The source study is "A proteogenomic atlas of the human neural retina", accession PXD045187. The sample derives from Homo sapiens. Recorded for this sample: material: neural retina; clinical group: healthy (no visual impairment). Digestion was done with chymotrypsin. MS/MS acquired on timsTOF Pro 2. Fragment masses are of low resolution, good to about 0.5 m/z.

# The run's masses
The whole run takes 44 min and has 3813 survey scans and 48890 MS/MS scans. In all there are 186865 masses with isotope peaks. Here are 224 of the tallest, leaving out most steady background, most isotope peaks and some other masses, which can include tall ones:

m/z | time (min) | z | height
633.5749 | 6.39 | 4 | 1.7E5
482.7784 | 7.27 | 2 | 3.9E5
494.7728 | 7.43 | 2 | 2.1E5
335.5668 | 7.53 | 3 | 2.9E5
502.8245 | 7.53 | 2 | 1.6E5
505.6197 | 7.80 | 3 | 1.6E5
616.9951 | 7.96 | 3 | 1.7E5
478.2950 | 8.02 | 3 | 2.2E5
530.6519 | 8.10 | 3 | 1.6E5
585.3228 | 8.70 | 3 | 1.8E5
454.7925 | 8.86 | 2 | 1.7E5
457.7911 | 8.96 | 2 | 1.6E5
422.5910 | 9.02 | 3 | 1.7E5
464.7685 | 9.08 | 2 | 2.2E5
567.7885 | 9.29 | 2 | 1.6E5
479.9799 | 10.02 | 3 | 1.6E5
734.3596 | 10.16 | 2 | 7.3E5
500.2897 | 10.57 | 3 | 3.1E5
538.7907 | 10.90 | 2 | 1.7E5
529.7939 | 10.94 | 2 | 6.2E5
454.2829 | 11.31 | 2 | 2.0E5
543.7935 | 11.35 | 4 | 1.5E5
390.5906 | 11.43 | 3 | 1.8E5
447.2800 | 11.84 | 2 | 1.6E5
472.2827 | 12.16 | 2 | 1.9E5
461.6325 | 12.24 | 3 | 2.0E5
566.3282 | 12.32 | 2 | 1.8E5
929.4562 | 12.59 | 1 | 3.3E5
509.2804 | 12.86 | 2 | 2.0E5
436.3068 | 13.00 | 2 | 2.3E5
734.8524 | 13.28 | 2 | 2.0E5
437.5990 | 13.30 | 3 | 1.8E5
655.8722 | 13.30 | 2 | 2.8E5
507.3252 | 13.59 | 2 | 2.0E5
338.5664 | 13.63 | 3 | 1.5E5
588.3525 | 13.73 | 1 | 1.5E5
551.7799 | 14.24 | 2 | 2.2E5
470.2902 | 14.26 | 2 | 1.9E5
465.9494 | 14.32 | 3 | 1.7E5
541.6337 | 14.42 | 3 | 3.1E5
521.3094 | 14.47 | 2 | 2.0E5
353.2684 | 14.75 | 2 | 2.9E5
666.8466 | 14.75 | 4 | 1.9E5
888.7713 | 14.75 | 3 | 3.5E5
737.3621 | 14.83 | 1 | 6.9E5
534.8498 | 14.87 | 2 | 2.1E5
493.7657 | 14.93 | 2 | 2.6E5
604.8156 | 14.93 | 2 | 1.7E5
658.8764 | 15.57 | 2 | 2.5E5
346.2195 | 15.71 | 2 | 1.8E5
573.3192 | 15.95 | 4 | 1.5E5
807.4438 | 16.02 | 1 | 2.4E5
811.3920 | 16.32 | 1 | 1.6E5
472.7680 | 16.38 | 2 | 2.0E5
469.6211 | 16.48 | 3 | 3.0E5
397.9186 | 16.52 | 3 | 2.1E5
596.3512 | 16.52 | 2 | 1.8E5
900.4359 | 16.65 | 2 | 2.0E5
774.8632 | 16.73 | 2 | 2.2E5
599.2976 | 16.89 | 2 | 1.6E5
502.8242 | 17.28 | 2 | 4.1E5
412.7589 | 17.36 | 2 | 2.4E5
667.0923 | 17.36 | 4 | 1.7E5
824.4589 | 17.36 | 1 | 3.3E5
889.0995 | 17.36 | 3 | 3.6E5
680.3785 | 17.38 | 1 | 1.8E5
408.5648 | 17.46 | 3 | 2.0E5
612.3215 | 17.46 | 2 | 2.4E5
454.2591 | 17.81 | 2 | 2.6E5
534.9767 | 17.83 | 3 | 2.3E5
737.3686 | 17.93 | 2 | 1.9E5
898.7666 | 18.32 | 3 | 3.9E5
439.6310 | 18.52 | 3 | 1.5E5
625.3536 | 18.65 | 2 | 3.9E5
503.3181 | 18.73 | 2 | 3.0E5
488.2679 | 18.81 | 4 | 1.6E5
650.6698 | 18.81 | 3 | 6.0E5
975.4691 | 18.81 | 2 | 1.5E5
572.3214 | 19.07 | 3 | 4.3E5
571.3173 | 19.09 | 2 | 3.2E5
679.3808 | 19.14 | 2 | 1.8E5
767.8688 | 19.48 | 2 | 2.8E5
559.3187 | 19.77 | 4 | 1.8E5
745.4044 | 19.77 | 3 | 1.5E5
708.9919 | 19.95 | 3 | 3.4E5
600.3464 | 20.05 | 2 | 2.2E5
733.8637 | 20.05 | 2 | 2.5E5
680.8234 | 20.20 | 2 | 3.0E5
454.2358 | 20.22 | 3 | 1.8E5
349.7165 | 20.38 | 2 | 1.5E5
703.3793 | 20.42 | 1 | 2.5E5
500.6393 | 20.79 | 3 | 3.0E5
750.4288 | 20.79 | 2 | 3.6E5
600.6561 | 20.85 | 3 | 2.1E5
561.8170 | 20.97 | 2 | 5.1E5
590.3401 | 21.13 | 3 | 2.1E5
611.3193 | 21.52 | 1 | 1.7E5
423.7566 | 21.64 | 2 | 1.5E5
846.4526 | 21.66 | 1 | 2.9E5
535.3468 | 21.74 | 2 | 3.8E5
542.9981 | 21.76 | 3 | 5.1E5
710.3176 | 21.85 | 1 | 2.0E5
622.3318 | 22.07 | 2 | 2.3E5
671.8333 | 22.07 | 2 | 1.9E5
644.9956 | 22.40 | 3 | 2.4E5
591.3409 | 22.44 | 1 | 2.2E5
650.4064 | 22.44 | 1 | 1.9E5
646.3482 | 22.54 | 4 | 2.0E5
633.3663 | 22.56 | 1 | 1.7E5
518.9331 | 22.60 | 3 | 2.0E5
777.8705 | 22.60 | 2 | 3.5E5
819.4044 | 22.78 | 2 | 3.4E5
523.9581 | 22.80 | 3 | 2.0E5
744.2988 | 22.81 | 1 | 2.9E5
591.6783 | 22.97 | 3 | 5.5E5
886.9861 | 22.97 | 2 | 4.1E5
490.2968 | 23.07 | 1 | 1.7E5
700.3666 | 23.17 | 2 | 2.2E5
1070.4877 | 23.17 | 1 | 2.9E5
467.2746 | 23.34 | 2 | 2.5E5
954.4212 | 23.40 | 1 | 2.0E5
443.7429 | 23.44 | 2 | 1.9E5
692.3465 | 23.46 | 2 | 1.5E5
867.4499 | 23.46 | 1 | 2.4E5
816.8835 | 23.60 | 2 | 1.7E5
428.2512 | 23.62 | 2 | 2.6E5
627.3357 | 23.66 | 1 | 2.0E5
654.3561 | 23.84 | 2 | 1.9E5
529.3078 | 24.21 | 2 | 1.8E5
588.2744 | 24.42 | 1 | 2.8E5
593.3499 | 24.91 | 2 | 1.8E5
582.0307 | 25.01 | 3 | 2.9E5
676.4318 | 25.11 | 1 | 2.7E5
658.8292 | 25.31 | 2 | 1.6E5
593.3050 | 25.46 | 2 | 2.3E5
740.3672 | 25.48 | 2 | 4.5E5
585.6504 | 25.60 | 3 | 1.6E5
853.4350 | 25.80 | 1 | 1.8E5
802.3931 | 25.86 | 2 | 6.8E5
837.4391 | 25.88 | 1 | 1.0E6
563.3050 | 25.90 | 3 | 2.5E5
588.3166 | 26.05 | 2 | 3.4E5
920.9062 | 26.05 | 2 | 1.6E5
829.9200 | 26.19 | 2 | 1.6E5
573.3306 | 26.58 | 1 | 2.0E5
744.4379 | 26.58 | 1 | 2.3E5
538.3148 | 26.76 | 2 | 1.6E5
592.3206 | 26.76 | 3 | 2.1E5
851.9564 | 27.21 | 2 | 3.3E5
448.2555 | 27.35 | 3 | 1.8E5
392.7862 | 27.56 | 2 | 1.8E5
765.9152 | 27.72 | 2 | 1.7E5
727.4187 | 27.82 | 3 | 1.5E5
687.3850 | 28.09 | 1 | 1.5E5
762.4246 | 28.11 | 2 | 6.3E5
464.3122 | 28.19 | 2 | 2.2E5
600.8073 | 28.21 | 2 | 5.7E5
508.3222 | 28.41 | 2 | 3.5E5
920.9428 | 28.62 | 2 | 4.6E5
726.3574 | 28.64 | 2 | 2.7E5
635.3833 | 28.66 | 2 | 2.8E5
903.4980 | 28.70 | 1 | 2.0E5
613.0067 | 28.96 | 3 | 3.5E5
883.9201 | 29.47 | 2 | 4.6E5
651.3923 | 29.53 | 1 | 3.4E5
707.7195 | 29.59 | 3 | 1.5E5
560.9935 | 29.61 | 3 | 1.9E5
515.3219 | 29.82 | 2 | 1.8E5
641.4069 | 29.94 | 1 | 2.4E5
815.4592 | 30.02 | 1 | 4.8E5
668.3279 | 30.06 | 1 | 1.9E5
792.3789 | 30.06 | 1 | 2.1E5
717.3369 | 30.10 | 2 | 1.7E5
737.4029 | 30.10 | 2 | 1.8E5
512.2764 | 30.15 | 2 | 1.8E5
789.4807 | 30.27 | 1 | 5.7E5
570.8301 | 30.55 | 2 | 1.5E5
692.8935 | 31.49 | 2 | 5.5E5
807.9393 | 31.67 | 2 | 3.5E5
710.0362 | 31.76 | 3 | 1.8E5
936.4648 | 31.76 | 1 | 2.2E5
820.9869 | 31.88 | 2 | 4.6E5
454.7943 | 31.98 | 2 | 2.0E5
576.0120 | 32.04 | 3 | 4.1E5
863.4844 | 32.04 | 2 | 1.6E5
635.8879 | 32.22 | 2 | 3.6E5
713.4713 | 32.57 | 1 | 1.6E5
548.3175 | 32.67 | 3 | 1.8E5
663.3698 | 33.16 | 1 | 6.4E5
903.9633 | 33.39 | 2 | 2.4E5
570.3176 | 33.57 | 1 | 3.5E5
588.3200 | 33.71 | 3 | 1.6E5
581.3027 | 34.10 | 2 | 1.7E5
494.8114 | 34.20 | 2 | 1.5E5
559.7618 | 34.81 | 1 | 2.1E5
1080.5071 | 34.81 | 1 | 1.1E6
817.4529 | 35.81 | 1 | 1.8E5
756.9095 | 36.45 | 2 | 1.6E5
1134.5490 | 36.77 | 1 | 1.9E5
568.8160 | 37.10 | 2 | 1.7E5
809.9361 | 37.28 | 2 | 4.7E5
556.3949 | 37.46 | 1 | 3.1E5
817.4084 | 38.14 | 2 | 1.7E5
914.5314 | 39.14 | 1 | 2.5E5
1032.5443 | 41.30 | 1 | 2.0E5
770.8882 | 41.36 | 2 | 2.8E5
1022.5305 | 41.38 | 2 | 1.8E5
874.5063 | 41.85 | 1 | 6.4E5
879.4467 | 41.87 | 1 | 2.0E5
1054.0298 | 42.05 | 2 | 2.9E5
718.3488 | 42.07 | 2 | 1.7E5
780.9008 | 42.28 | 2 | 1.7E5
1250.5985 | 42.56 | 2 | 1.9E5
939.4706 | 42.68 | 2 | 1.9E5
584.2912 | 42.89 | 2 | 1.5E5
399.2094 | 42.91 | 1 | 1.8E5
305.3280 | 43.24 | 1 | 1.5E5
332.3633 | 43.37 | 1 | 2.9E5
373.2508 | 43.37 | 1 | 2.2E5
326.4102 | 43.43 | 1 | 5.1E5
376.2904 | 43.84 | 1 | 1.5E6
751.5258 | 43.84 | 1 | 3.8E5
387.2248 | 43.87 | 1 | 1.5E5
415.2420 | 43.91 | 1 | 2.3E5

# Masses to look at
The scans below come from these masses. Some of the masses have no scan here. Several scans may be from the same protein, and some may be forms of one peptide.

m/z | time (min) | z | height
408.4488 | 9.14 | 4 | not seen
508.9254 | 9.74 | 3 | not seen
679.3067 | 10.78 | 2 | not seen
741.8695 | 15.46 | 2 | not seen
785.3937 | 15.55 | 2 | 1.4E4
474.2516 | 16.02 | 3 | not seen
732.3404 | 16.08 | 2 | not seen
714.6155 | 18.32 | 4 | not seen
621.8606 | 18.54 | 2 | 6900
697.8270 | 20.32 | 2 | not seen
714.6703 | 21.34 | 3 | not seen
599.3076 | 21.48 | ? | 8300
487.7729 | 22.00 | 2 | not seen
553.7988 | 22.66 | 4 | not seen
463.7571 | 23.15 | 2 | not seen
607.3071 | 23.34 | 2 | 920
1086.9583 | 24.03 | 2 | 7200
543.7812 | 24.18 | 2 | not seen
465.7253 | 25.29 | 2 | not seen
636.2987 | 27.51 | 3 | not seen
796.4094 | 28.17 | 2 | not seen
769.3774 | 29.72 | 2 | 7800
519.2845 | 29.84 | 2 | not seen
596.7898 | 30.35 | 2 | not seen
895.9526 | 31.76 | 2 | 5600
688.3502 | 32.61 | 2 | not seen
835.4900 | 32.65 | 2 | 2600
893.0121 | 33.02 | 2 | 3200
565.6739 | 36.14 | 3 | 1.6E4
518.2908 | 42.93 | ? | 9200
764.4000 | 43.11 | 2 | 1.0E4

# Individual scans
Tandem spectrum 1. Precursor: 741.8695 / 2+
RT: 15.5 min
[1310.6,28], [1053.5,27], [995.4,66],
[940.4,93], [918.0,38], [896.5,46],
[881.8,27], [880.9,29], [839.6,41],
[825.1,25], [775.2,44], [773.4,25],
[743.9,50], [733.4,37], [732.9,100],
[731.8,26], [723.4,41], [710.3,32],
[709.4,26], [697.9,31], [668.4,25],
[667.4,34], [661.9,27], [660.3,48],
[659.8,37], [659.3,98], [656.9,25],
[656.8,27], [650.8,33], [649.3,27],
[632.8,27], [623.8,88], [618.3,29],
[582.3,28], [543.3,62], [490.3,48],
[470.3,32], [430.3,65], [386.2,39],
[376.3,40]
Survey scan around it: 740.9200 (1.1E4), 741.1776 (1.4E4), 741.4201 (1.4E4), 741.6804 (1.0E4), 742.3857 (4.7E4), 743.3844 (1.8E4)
Ions assigned: 430.3 b4; 543.3 b5; 623.8 b11^2+; 659.3 b12^2+; 710.3 y6; 732.9 precursor-18^2+; 773.4 b7; 839.6 y7; 940.4 y8; 1053.5 y9; 1310.6 y11
Likeliest peptide: TAKELTEEKESAF (very high, 99%)

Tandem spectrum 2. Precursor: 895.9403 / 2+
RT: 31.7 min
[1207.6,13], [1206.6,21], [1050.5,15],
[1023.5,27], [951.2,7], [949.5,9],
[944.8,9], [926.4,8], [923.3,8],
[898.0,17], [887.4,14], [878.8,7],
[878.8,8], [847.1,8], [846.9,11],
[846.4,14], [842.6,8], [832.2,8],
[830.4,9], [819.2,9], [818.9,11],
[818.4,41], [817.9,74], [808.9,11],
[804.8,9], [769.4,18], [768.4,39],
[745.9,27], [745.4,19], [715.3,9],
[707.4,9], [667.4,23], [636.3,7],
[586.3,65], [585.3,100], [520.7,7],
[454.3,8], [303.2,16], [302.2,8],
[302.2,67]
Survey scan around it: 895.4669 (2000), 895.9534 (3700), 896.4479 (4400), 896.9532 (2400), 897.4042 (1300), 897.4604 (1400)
Ions assigned: 302.2 y2; 454.3 b5; 585.3 y5; 667.4 b7; 715.3 y6-17; 745.4 b15^2+; 768.4 b8; 808.9 y15-18^2+; 817.9 y15^2+; 926.4 y8; 1023.5 y9; 1206.6 b12; 1207.6 b12 iso1
Likeliest peptide: GVPAEGRTPPPFPGEPW (very high, 99%)

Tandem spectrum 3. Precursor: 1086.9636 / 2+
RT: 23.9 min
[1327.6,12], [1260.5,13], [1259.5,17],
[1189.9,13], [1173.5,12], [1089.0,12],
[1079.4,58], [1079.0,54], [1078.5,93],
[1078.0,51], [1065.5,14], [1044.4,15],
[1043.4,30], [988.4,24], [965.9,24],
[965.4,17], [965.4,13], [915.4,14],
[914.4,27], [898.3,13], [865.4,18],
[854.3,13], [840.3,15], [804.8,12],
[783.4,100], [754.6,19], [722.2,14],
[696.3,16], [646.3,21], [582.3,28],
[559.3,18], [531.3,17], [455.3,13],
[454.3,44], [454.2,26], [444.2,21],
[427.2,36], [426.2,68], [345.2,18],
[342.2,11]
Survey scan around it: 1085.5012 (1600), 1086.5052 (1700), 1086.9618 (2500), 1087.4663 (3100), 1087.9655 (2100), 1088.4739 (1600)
Ions assigned: 345.2 b3; 426.2 b4-18; 444.2 b4; 454.3 y4; 455.3 y4 iso1; 531.3 b5; 582.3 y5; 646.3 b6; 696.3 y6; 783.4 y7; 865.4 y15^2+; 914.4 y8; 915.4 y8 iso1; 965.9 y17^2+; 1043.4 y9; 1044.4 y9 iso1; 1078.5 precursor-18^2+; 1079.0 precursor-17^2+; 1259.5 b11; 1260.5 b11 iso1
Likeliest peptide: DQTVSDNELQEMSNQGSKY (very high, 99%)

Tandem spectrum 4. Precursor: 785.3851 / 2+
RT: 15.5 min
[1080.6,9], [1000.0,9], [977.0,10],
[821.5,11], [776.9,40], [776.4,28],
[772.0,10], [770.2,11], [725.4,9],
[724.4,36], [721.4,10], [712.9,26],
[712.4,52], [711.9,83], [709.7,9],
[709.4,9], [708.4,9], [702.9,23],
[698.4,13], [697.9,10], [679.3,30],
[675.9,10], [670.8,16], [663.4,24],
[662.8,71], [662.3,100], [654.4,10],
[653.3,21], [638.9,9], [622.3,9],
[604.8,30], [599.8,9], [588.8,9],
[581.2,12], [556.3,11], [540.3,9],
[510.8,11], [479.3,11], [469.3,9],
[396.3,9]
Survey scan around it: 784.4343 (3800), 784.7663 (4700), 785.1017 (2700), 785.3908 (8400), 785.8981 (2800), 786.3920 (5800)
Ions assigned: 479.3 b4; 662.3 b11^2+; 679.3 y11^2+; 708.4 b6; 711.9 b12^2+; 776.4 precursor-18^2+; 821.5 b7
Likeliest peptide: VLEHTKIEEEDVE (very high, 99%)

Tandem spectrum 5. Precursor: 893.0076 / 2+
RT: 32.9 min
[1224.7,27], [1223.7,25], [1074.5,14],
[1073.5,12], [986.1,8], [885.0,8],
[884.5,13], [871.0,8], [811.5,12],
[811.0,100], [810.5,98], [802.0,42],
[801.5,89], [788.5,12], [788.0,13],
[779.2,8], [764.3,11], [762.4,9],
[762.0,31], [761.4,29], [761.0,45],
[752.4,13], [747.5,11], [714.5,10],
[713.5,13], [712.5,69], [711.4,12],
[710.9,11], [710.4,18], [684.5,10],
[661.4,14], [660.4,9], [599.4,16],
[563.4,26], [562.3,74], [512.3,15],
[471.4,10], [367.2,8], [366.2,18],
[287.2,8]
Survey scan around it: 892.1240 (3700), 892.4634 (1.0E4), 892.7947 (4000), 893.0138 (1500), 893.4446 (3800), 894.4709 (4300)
Ions assigned: 366.2 y3; 471.4 b4; 562.3 y5; 563.4 y5 iso1; 599.4 b5; 660.4 y6-17; 684.5 a6; 710.4 b13^2+; 712.5 b6; 713.5 b6 iso1; 761.0 b14^2+; 810.5 b15^2+; 1073.5 y10; 1223.7 b11
Likeliest peptide: TKKIQLPAEVDPVTVF (very high, 99%)

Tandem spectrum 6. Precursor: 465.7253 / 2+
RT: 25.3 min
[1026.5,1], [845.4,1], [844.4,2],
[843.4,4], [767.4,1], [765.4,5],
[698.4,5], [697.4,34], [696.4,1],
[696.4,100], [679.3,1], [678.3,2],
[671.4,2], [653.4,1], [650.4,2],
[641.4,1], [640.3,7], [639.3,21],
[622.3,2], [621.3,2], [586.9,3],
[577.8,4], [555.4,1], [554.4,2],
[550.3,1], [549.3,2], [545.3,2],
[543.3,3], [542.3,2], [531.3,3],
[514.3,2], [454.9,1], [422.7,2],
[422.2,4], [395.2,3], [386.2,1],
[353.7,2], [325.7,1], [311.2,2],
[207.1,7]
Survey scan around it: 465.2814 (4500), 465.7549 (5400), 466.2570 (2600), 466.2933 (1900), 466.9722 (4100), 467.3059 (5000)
Ions assigned: 207.1 a2; 386.2 y3; 422.2 y7^2+; 545.3 b5; 639.3 y5; 640.3 y5 iso1; 696.4 y6; 765.4 b7; 843.4 y7; 844.4 y7 iso1
Likeliest peptide: SFGPRYGF (very high, 99%)

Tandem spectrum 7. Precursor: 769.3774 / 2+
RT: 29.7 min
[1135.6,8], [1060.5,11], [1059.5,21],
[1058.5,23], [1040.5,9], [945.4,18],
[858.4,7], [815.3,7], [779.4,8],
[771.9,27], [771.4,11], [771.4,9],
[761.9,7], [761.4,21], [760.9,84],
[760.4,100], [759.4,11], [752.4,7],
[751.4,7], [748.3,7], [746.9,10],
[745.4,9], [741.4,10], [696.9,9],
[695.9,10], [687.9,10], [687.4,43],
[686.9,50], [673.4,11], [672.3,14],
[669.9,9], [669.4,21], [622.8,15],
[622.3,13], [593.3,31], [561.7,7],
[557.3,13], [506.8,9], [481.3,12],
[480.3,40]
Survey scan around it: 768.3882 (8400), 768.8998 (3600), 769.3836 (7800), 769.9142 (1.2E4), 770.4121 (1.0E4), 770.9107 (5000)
Ions assigned: 480.3 y4; 481.3 y4 iso1; 557.3 b5; 593.3 y5; 622.3 b11^2+; 669.4 y11^2+; 672.3 b6; 686.9 b12^2+; 741.4 b7-18; 759.4 b7; 760.4 precursor-18^2+; 779.4 y6; 945.4 b8; 1040.5 b9-18; 1058.5 b9
Likeliest peptide: EALKDDSWLKGEF (very high, 99%)

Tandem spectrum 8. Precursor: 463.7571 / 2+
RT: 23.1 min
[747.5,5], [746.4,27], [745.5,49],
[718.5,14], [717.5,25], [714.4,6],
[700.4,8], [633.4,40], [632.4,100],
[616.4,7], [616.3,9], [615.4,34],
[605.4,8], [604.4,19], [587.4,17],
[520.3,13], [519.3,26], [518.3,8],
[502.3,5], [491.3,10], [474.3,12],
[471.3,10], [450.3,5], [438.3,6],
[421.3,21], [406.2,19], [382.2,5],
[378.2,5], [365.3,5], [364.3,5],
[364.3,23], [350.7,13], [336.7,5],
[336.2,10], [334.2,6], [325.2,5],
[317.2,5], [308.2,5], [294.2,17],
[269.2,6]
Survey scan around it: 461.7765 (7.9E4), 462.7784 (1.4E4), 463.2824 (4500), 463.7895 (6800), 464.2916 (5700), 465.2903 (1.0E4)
Ions assigned: 336.2 a3; 350.7 y6^2+; 364.3 b3; 421.3 b4; 518.3 b5; 604.4 a6; 615.4 b6-17; 616.3 b6-17 iso1; 632.4 b6; 633.4 b6 iso1; 700.4 y6; 717.5 a7; 745.5 b7; 746.4 b7 iso1
Likeliest peptide: LIHGPNLY (very high, 99%)

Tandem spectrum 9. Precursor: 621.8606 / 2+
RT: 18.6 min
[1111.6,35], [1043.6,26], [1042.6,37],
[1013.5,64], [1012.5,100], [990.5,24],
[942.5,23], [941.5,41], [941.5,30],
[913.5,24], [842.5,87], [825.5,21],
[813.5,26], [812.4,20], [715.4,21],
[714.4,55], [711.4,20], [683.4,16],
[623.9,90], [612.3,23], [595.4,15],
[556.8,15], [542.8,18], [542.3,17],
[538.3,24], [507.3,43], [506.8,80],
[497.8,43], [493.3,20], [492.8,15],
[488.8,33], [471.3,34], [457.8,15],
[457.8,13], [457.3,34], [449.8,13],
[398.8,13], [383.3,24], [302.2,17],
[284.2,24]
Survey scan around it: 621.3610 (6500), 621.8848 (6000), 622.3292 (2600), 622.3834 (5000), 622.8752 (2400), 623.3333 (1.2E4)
Ions assigned: 284.2 b3-18 or y3-18; 302.2 y3 or b3; 383.3 b4-18; 471.3 y9^2+ or b9^2+; 506.8 b10^2+; 714.4 y7; 715.4 y7 iso1; 813.5 b7; 825.5 y8-17; 842.5 y8; 913.5 a9; 941.5 y9; 942.5 y9 iso1; 1012.5 b10; 1013.5 b10 iso1; 1042.6 y10; 1043.6 y10 iso1; 1111.6 b11
Likeliest peptide: VTTVQQRGAAVI (very high, 99%)

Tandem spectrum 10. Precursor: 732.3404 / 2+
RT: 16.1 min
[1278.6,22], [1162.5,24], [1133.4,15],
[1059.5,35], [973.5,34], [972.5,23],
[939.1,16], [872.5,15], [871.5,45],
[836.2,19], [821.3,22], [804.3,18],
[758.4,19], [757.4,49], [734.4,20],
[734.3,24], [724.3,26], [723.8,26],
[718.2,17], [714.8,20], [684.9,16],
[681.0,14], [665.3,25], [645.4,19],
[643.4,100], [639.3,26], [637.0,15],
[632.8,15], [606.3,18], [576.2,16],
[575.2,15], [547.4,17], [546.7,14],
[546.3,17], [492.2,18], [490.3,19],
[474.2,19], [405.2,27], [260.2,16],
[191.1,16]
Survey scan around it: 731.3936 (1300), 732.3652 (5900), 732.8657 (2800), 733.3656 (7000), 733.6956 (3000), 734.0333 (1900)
Ions assigned: 260.2 y2; 405.2 b4; 474.2 b5-18; 492.2 b5; 546.3 y5; 575.2 b6-18; 576.2 b6-17; 639.3 y12^2+; 643.4 y6; 757.4 y7; 758.4 y7 iso1; 804.3 b8-17; 821.3 b8; 871.5 y8; 872.5 y8 iso1; 972.5 y9; 1059.5 y10; 1133.4 b11; 1162.5 y11
Likeliest peptide: SVDCSTNNPSQAKL (very high, 99%)

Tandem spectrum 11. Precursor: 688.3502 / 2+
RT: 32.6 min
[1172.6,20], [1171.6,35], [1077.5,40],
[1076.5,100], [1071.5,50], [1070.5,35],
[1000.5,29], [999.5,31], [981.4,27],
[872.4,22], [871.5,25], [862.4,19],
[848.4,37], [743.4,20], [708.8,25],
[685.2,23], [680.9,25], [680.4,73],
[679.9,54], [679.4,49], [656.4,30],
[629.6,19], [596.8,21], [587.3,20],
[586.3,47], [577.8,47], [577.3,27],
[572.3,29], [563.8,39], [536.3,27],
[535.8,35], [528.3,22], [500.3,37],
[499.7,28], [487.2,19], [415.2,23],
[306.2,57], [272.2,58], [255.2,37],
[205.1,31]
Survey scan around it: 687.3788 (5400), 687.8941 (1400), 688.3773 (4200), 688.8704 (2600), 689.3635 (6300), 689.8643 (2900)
Ions assigned: 205.1 y1; 272.2 a2; 306.2 y2; 415.2 b3; 487.2 y4-18; 500.3 a4 or b9^2+; 528.3 b4; 535.8 b10^2+; 586.3 b11^2+ or y11-18^2+; 656.4 b5; 679.4 precursor-18^2+; 743.4 b6; 848.4 y8; 871.5 b8; 981.4 b9-18; 999.5 b9; 1070.5 b10; 1076.5 y10; 1077.5 y10 iso1; 1171.6 b11
Likeliest peptide: WLDLKSGAQATW (very high, 99%)

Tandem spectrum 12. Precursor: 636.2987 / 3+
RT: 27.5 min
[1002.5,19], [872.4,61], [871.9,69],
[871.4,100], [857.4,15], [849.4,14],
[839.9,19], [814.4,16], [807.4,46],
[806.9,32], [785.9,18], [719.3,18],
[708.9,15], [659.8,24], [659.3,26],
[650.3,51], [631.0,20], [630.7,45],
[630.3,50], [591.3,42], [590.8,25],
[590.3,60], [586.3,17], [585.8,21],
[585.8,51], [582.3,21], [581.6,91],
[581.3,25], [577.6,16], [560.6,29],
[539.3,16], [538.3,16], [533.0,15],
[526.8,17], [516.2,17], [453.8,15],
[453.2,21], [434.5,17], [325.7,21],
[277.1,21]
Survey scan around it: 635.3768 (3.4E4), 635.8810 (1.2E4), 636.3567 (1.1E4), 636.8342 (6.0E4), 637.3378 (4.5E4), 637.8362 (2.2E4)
Ions assigned: 277.1 y2-18; 325.7 b5^2+; 453.2 b8^2+; 526.8 b9^2+; 560.6 y14^3+; 581.6 b15^3+; 585.8 y10^2+; 590.3 y5; 590.8 b10^2+; 630.3 precursor-18^3+; 650.3 b5; 659.3 b11^2+; 719.3 b6-18; 806.9 b14^2+; 839.9 y14^2+; 871.4 b15^2+; 1002.5 y8
Likeliest peptide: DIHFHSPAFQHPPTEF (very high, 99%)

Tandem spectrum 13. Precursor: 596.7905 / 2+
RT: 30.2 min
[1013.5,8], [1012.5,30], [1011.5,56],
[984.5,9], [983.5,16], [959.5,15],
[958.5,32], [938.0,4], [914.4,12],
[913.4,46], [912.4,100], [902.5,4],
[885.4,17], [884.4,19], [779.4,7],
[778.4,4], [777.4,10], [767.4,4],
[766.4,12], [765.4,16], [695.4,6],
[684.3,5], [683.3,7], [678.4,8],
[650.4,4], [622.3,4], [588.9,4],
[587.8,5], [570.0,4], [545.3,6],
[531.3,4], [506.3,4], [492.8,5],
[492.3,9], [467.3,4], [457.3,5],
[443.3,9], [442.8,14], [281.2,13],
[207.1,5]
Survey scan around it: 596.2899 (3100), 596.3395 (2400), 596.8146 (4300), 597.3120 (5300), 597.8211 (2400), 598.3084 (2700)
Against scan 6, the neutral mass is about 262.13 Da heavier. Shared peaks include that scan's b5 and b7. Shifted by that mass: scan 6's y6 to 958.5 (y8 here).
Ions assigned: 207.1 a2; 281.2 y2; 467.3 y4-18; 506.3 b9^2+; 545.3 b5; 587.8 precursor-18^2+; 765.4 b7; 884.4 y7-17 or a8; 912.4 b8; 913.4 b8 iso1; 958.5 y8; 959.5 y8 iso1; 983.5 a9; 1011.5 b9; 1012.5 b9 iso1
Likeliest peptide: SFGPRYGFVY (very high, 99%)

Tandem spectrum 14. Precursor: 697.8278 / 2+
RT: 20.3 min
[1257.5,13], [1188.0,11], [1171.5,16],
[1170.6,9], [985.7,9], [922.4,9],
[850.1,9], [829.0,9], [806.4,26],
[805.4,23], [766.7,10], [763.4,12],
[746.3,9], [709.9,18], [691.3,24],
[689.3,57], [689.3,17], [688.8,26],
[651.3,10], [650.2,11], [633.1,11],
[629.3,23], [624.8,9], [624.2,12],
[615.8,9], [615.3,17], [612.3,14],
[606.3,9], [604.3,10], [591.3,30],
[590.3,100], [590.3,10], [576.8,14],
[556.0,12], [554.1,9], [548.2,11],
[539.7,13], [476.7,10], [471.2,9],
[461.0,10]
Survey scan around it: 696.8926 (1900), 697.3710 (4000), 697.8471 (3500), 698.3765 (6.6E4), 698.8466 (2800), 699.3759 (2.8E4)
Ions assigned: 590.3 y5; 591.3 y5 iso1; 629.3 y11^2+; 650.2 b6-18; 688.8 precursor-18^2+; 805.4 b7; 1170.6 y10; 1257.5 y11
Likeliest peptide: HSPAFQHPPTEF (high, 90%)

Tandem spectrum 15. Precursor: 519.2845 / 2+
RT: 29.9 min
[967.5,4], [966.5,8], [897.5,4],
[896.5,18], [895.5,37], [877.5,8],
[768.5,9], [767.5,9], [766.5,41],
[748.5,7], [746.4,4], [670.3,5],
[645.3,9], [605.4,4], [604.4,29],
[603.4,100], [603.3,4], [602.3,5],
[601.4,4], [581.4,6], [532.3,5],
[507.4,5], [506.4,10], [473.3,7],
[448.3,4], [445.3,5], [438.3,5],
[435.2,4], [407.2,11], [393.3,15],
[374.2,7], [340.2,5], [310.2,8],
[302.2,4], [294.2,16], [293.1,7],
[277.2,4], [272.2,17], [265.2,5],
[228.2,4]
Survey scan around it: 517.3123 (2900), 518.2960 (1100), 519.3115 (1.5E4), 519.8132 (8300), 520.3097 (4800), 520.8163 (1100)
Ions assigned: 272.2 b3; 277.2 y2-17; 294.2 y2; 302.2 y5^2+; 393.3 y3; 407.2 a4; 435.2 b4; 448.3 y7^2+; 506.4 y4; 532.3 b5; 603.4 y5; 604.4 y5 iso1; 645.3 b6; 748.5 y6-18; 766.5 y6; 767.5 y6 iso1; 877.5 y7-18; 895.5 y7; 896.5 y7 iso1; 966.5 y8; 967.5 y8 iso1
Likeliest peptide: AAEYPIVKF (very high, 99%)

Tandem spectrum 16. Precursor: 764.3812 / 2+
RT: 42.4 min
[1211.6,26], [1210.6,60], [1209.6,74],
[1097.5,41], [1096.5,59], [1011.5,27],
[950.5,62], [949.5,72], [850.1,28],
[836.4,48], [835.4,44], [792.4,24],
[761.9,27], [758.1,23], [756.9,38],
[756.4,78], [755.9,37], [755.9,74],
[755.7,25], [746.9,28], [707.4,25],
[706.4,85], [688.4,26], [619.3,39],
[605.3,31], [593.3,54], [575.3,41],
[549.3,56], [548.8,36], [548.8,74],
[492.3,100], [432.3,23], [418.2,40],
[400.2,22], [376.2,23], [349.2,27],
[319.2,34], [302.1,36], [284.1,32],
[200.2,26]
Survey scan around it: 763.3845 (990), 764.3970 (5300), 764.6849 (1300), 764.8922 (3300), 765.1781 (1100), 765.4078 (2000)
Ions assigned: 319.2 y2; 418.2 b8^2+; 432.3 y3; 492.3 b5; 548.8 b10^2+; 575.3 b6-18; 593.3 b6; 605.3 b11^2+; 688.4 b7-18; 706.4 b7; 707.4 b7 iso1; 835.4 b8; 949.5 b9; 1096.5 b10; 1097.5 b10 iso1; 1209.6 b11; 1210.6 b11 iso1
Likeliest peptide: HGTPVTIENFLNW (very high, 99%)

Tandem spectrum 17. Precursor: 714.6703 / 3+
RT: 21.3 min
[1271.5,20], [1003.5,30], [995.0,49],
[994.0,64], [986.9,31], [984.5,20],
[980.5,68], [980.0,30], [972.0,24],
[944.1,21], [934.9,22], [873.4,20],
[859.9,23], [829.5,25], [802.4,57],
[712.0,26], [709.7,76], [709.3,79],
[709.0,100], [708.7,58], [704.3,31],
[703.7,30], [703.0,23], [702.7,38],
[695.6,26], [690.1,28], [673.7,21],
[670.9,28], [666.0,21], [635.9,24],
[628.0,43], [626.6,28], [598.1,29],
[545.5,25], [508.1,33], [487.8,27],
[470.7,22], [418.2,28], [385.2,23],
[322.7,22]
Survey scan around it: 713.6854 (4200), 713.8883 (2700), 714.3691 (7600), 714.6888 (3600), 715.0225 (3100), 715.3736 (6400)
Ions assigned: 385.2 y3; 418.2 b4; 670.9 y11^2+ or b12-18^2+; 709.0 precursor-18^3+; 802.4 b7; 984.5 b9-18; 994.0 b17^2+
Likeliest peptide: MNGDRIDSLLENDRQQTH (very low, 35%); none of these (moderate, 65%)

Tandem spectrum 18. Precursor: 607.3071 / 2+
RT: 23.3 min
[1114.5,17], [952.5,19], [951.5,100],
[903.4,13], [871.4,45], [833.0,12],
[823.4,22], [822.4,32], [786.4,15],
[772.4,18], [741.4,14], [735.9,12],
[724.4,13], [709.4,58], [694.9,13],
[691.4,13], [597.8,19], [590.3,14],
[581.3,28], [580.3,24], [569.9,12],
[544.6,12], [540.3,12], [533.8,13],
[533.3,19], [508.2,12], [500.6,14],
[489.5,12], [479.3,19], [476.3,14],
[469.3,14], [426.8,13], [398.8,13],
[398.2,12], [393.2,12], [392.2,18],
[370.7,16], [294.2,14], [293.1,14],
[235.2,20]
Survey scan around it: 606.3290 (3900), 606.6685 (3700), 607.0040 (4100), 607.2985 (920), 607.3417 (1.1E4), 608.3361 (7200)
Ions assigned: 235.2 a2; 294.2 y2; 392.2 b3; 476.3 y8^2+; 479.3 y4; 580.3 y5; 691.4 y6-18; 709.4 y6; 822.4 y7; 903.4 b8-17; 951.5 y8; 952.5 y8 iso1; 1114.5 y9
Likeliest peptide: VYELETGKQF (very high, 99%)

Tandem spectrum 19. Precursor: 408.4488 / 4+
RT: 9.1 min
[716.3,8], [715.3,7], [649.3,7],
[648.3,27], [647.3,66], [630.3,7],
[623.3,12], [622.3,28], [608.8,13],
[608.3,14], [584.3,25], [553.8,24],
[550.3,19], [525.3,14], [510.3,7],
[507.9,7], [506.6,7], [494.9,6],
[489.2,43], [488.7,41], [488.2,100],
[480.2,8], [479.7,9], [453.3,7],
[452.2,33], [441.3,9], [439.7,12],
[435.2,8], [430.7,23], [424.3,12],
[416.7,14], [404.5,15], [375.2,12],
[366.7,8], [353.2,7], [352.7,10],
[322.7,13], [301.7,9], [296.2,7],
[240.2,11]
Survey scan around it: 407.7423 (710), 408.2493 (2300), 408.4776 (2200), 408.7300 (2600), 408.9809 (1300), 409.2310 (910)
Ions assigned: 296.2 b2-17; 366.7 b5^2+; 424.3 b3-17; 430.7 b6^2+; 441.3 b3; 488.2 b7^2+; 525.3 y4; 553.8 b8^2+; 584.3 b4-17; 622.3 b9^2+; 715.3 b5-17
Likeliest peptide: RRQC[Carbamidomethyl]MQDMHQKL (very high, 98%)

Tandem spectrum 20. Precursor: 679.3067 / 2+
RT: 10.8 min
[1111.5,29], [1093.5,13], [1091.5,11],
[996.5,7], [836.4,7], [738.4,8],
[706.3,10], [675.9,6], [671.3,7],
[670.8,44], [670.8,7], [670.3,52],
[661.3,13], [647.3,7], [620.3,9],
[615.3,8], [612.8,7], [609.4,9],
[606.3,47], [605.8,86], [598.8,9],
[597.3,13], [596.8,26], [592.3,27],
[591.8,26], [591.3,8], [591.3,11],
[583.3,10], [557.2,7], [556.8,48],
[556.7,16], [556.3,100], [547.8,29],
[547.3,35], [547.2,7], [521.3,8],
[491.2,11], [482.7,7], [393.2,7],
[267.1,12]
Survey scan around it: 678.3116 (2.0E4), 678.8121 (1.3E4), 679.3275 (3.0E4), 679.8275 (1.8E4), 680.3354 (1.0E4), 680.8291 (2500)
Against scan 4, this peptide measures about 212.16 Da lighter. Shifted by that mass, divided by the ion's charge: scan 4's b4 to 267.1 (b2 here), b7 to 609.4 (b5 here), b11^2+ to 556.3 (b9^2+ here).
Ions assigned: 267.1 b2; 491.2 y4; 556.3 b9^2+; 591.3 b5-18; 592.3 b5-17; 605.8 b10^2+ or y10-18^2+; 609.4 b5; 620.3 y5; 670.3 precursor-18^2+; 738.4 b6; 996.5 b8; 1091.5 y9; 1093.5 b9-18; 1111.5 b9
Likeliest peptide: EHTKIEEEDVE (very high, 99%)

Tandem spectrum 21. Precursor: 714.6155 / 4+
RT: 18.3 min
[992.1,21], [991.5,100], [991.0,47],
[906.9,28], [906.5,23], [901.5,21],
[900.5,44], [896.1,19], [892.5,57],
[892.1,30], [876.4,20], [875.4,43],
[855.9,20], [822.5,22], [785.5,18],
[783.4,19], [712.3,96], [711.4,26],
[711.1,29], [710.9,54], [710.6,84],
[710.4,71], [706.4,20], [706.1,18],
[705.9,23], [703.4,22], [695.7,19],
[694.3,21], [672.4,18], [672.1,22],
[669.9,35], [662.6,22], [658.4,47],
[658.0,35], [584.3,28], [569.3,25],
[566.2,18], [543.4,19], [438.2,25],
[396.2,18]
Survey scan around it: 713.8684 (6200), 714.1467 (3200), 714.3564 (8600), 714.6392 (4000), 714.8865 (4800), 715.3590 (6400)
Ions assigned: 396.2 b4; 438.2 b8^2+; 566.2 y5; 584.3 b6; 694.3 y6 or b7-18; 712.3 b7; 875.4 b8; 876.4 b8 iso1; 892.5 b25^3+; 991.5 y18^2+
Likeliest peptide: GNHSSTQYPDVNHAKVKLQGKEVGVY (high, 90%)

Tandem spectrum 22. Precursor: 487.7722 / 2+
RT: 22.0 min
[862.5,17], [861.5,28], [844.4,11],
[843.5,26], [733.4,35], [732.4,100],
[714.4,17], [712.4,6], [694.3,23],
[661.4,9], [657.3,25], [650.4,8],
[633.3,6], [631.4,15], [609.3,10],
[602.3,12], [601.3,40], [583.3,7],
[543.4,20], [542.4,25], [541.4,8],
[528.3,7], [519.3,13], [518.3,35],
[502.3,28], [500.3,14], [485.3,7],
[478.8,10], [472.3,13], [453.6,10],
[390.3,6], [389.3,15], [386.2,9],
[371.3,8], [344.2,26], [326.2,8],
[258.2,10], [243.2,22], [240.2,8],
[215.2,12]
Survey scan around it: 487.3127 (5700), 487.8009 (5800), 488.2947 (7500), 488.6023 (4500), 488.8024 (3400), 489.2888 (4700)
Ions assigned: 215.2 a2; 243.2 b2; 326.2 b3-18; 344.2 b3; 371.3 y3-18; 389.3 y3; 478.8 precursor-18^2+; 500.3 y4-18; 518.3 y4; 519.3 y4 iso1; 631.4 y5; 714.4 b6; 732.4 y6; 733.4 y6 iso1; 843.5 b7; 861.5 y7; 862.5 y7 iso1
Likeliest peptide: LETIEKEL (very high, 99%)

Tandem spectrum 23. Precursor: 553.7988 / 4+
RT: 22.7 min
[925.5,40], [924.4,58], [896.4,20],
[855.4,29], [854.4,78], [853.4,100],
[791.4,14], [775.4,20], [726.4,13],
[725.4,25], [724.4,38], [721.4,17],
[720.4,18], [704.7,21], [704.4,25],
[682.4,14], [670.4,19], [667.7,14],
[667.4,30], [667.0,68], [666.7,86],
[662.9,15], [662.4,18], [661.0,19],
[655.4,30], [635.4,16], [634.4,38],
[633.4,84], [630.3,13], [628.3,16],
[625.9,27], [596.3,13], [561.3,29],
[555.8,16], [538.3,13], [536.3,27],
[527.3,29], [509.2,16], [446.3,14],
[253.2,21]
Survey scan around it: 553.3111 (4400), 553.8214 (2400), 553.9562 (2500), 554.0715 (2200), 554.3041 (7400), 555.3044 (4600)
Ions assigned: 536.3 y4; 630.3 y12^2+; 633.4 y5; 662.9 b13^2+; 666.7 y19^3+; 704.7 y20^3+; 720.4 y6; 791.4 y7; 896.4 b8 or b18^2+
Likeliest peptide: TLNVRVVNGKGEGPASPDRVF (very high, 99%)

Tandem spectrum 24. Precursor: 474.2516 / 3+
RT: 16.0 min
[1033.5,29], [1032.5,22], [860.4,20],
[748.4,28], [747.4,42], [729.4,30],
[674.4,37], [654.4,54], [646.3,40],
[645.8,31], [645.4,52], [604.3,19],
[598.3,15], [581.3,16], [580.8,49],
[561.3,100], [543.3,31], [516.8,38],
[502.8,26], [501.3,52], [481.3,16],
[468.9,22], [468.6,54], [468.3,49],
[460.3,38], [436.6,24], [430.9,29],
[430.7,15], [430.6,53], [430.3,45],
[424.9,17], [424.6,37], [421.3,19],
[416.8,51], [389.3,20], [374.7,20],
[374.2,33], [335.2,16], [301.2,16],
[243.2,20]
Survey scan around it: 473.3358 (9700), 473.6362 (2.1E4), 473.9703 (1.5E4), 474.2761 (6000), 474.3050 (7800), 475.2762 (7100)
Ions assigned: 243.2 y2-18; 374.2 b6^2+; 389.3 y3; 430.6 b7^2+ or b11^3+; 460.3 y4; 468.6 precursor-18^3+; 481.3 b8^2+; 501.3 b4; 516.8 b9^2+; 561.3 y5; 580.8 b10^2+; 604.3 a5; 645.4 b11^2+; 674.4 y6; 729.4 b6-18; 747.4 b6; 860.4 b7; 1032.5 b9
Likeliest peptide: SREKMDLTAKEL (very high, 99%)

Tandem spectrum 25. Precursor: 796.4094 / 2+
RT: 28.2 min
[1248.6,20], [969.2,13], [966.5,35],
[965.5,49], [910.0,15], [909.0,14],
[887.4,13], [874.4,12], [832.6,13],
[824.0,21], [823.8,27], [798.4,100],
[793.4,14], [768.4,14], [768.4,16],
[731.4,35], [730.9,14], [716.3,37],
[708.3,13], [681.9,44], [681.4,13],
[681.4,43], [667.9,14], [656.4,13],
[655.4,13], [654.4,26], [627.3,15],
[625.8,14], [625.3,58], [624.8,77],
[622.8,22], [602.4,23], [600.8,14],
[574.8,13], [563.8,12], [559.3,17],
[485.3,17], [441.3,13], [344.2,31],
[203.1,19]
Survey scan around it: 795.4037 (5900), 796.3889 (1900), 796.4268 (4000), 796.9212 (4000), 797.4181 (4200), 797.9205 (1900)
Ions assigned: 203.1 y2 or a2; 344.2 b3; 441.3 b4; 602.4 y6; 624.8 y11^2+; 627.3 b5; 681.4 y12^2+; 730.9 b13^2+; 731.4 y7; 965.5 y9; 966.5 y9 iso1; 1248.6 y11
Likeliest peptide: TELPWPHEKVDGAL (very high, 99%)

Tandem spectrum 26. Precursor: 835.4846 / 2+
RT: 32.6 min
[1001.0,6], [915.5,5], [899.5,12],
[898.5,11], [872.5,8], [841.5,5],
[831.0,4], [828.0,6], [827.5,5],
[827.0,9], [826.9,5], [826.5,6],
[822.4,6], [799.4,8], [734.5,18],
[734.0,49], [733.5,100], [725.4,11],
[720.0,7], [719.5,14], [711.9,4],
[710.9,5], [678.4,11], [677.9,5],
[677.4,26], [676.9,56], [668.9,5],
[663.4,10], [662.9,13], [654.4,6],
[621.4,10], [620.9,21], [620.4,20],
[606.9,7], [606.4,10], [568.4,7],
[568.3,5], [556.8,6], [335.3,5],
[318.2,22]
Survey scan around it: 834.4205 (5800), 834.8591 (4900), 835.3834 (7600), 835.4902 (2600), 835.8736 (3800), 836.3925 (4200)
Ions assigned: 318.2 y2; 620.4 b12^2+; 676.9 b13^2+; 733.5 b14^2+; 799.4 b8; 826.5 precursor-18^2+; 898.5 b9
Likeliest peptide: KLGVTANDVKNVIIW (high, 90%)

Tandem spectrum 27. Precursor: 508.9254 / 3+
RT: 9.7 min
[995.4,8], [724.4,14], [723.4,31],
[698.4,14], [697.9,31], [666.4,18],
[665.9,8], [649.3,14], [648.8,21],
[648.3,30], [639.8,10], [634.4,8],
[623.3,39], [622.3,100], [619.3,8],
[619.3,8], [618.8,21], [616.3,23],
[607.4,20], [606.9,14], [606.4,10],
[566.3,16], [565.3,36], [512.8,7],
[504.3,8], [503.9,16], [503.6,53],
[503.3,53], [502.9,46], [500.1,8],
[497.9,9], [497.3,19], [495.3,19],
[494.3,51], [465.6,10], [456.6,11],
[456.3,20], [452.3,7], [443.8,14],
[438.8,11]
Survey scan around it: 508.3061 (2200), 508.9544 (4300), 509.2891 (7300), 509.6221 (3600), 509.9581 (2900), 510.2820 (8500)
Ions assigned: 452.3 b8^2+; 494.3 y4; 495.3 y4 iso1; 503.3 precursor-18^3+; 565.3 y5; 566.3 y5 iso1; 618.8 y12^2+; 622.3 y6; 623.3 y6 iso1; 723.4 y7; 724.4 y7 iso1; 995.4 y10
Likeliest peptide: C[Carbamidomethyl]KIKASNTGAGDRF (high, 90%)

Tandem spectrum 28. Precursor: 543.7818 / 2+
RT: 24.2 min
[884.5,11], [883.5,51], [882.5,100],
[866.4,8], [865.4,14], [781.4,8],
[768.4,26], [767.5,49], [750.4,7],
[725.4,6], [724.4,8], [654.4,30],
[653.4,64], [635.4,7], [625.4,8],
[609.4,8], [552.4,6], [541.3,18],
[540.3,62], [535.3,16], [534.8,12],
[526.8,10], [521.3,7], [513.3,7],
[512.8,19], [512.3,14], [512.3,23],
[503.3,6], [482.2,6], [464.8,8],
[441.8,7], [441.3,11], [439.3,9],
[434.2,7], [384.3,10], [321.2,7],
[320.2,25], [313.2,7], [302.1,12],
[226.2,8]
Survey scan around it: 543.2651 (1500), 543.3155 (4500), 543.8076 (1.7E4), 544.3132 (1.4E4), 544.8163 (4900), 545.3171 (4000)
Ions assigned: 302.1 y2-18; 320.2 y2; 384.3 b4; 434.2 y3; 441.3 b5; 441.8 b9^2+; 464.8 y8^2+; 512.3 a6; 534.8 precursor-18^2+; 540.3 b6; 541.3 b6 iso1; 625.4 a7; 635.4 b7-18; 653.4 b7; 654.4 b7 iso1; 750.4 b8-17; 767.5 b8; 768.4 b8 iso1; 865.4 b9-17; 866.4 b9-17 iso1; 882.5 b9; 883.5 b9 iso1
Likeliest peptide: TGPKGVINDW (very high, 99%)

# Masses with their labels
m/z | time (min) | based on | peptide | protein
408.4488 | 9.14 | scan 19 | RRQC[Carbamidomethyl]MQDMHQKL | PDC
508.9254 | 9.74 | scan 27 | C[Carbamidomethyl]KIKASNTGAGDRF | PDC
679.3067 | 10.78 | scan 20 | EHTKIEEEDVE | PDC
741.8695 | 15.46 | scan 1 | TAKELTEEKESAF | MDH1
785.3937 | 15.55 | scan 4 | VLEHTKIEEEDVE | PDC
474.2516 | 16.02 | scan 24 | SREKMDLTAKEL | MDH1
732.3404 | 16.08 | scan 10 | SVDCSTNNPSQAKL | CLU
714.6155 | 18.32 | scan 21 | GNHSSTQYPDVNHAKVKLQGKEVGVY | MDH1
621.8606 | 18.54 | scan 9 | VTTVQQRGAAVI | MDH1
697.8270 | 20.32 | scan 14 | HSPAFQHPPTEF | CLU
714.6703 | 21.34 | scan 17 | MNGDRIDSLLENDRQQTH (only a guess) | CLU, if the peptide is right
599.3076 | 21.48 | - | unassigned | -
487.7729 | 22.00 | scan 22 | LETIEKEL | PDC
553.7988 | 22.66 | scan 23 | TLNVRVVNGKGEGPASPDRVF | NRCAM
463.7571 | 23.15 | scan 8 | LIHGPNLY | HPX
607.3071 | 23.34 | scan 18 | VYELETGKQF | PDC
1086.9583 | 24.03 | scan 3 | DQTVSDNELQEMSNQGSKY | CLU
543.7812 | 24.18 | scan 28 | TGPKGVINDW | PDC (or a close relative)
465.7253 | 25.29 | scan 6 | SFGPRYGF | PDC
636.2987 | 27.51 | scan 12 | DIHFHSPAFQHPPTEF | CLU
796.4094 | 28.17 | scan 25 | TELPWPHEKVDGAL | HPX
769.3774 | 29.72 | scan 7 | EALKDDSWLKGEF | MDH1
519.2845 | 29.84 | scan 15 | AAEYPIVKF | PDC
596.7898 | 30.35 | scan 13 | SFGPRYGFVY | PDC
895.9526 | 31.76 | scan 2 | GVPAEGRTPPPFPGEPW | HSPB8
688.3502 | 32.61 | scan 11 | WLDLKSGAQATW | HPX
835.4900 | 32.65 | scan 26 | KLGVTANDVKNVIIW | MDH1
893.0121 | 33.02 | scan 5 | TKKIQLPAEVDPVTVF | HSPB8
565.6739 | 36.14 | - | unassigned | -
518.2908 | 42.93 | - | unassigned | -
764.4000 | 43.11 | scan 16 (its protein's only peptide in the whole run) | HGTPVTIENFLNW | RWDD1 (rests on one peptide)

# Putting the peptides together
- Scans 1, 7, 9, 21, 24 and 26: 6 peptides of Malate dehydrogenase, cytoplasmic (MDH1, P40925). These scans cover residues 170-235 and 309-328 of its 334 residues.
- Scans 2 and 5: 2 peptides of Heat shock protein beta-8 (HSPB8, Q9UJY1). These scans cover residues 80-96 and 140-155 of its 196 residues.
- Scans 3, 10, 12 and 14: 4 peptides of Clusterin (CLU, P10909). These scans cover residues 23-41, 259-274 and 310-323 of its 449 residues. Scan 17 may belong here too.
- Scans 4, 6, 13, 15, 18, 19, 20, 22, 27 and 28: 10 peptides of Phosducin (PDC, P20941). These scans cover residues 20-29, 94-131, 159-181 and 234-246 of its 246 residues. 1 of the peptides could also come from a close relative.
- Scans 8, 11 and 25: 3 peptides of Hemopexin (HPX, P02790). These scans cover residues 382-407 and 427-434 of its 462 residues.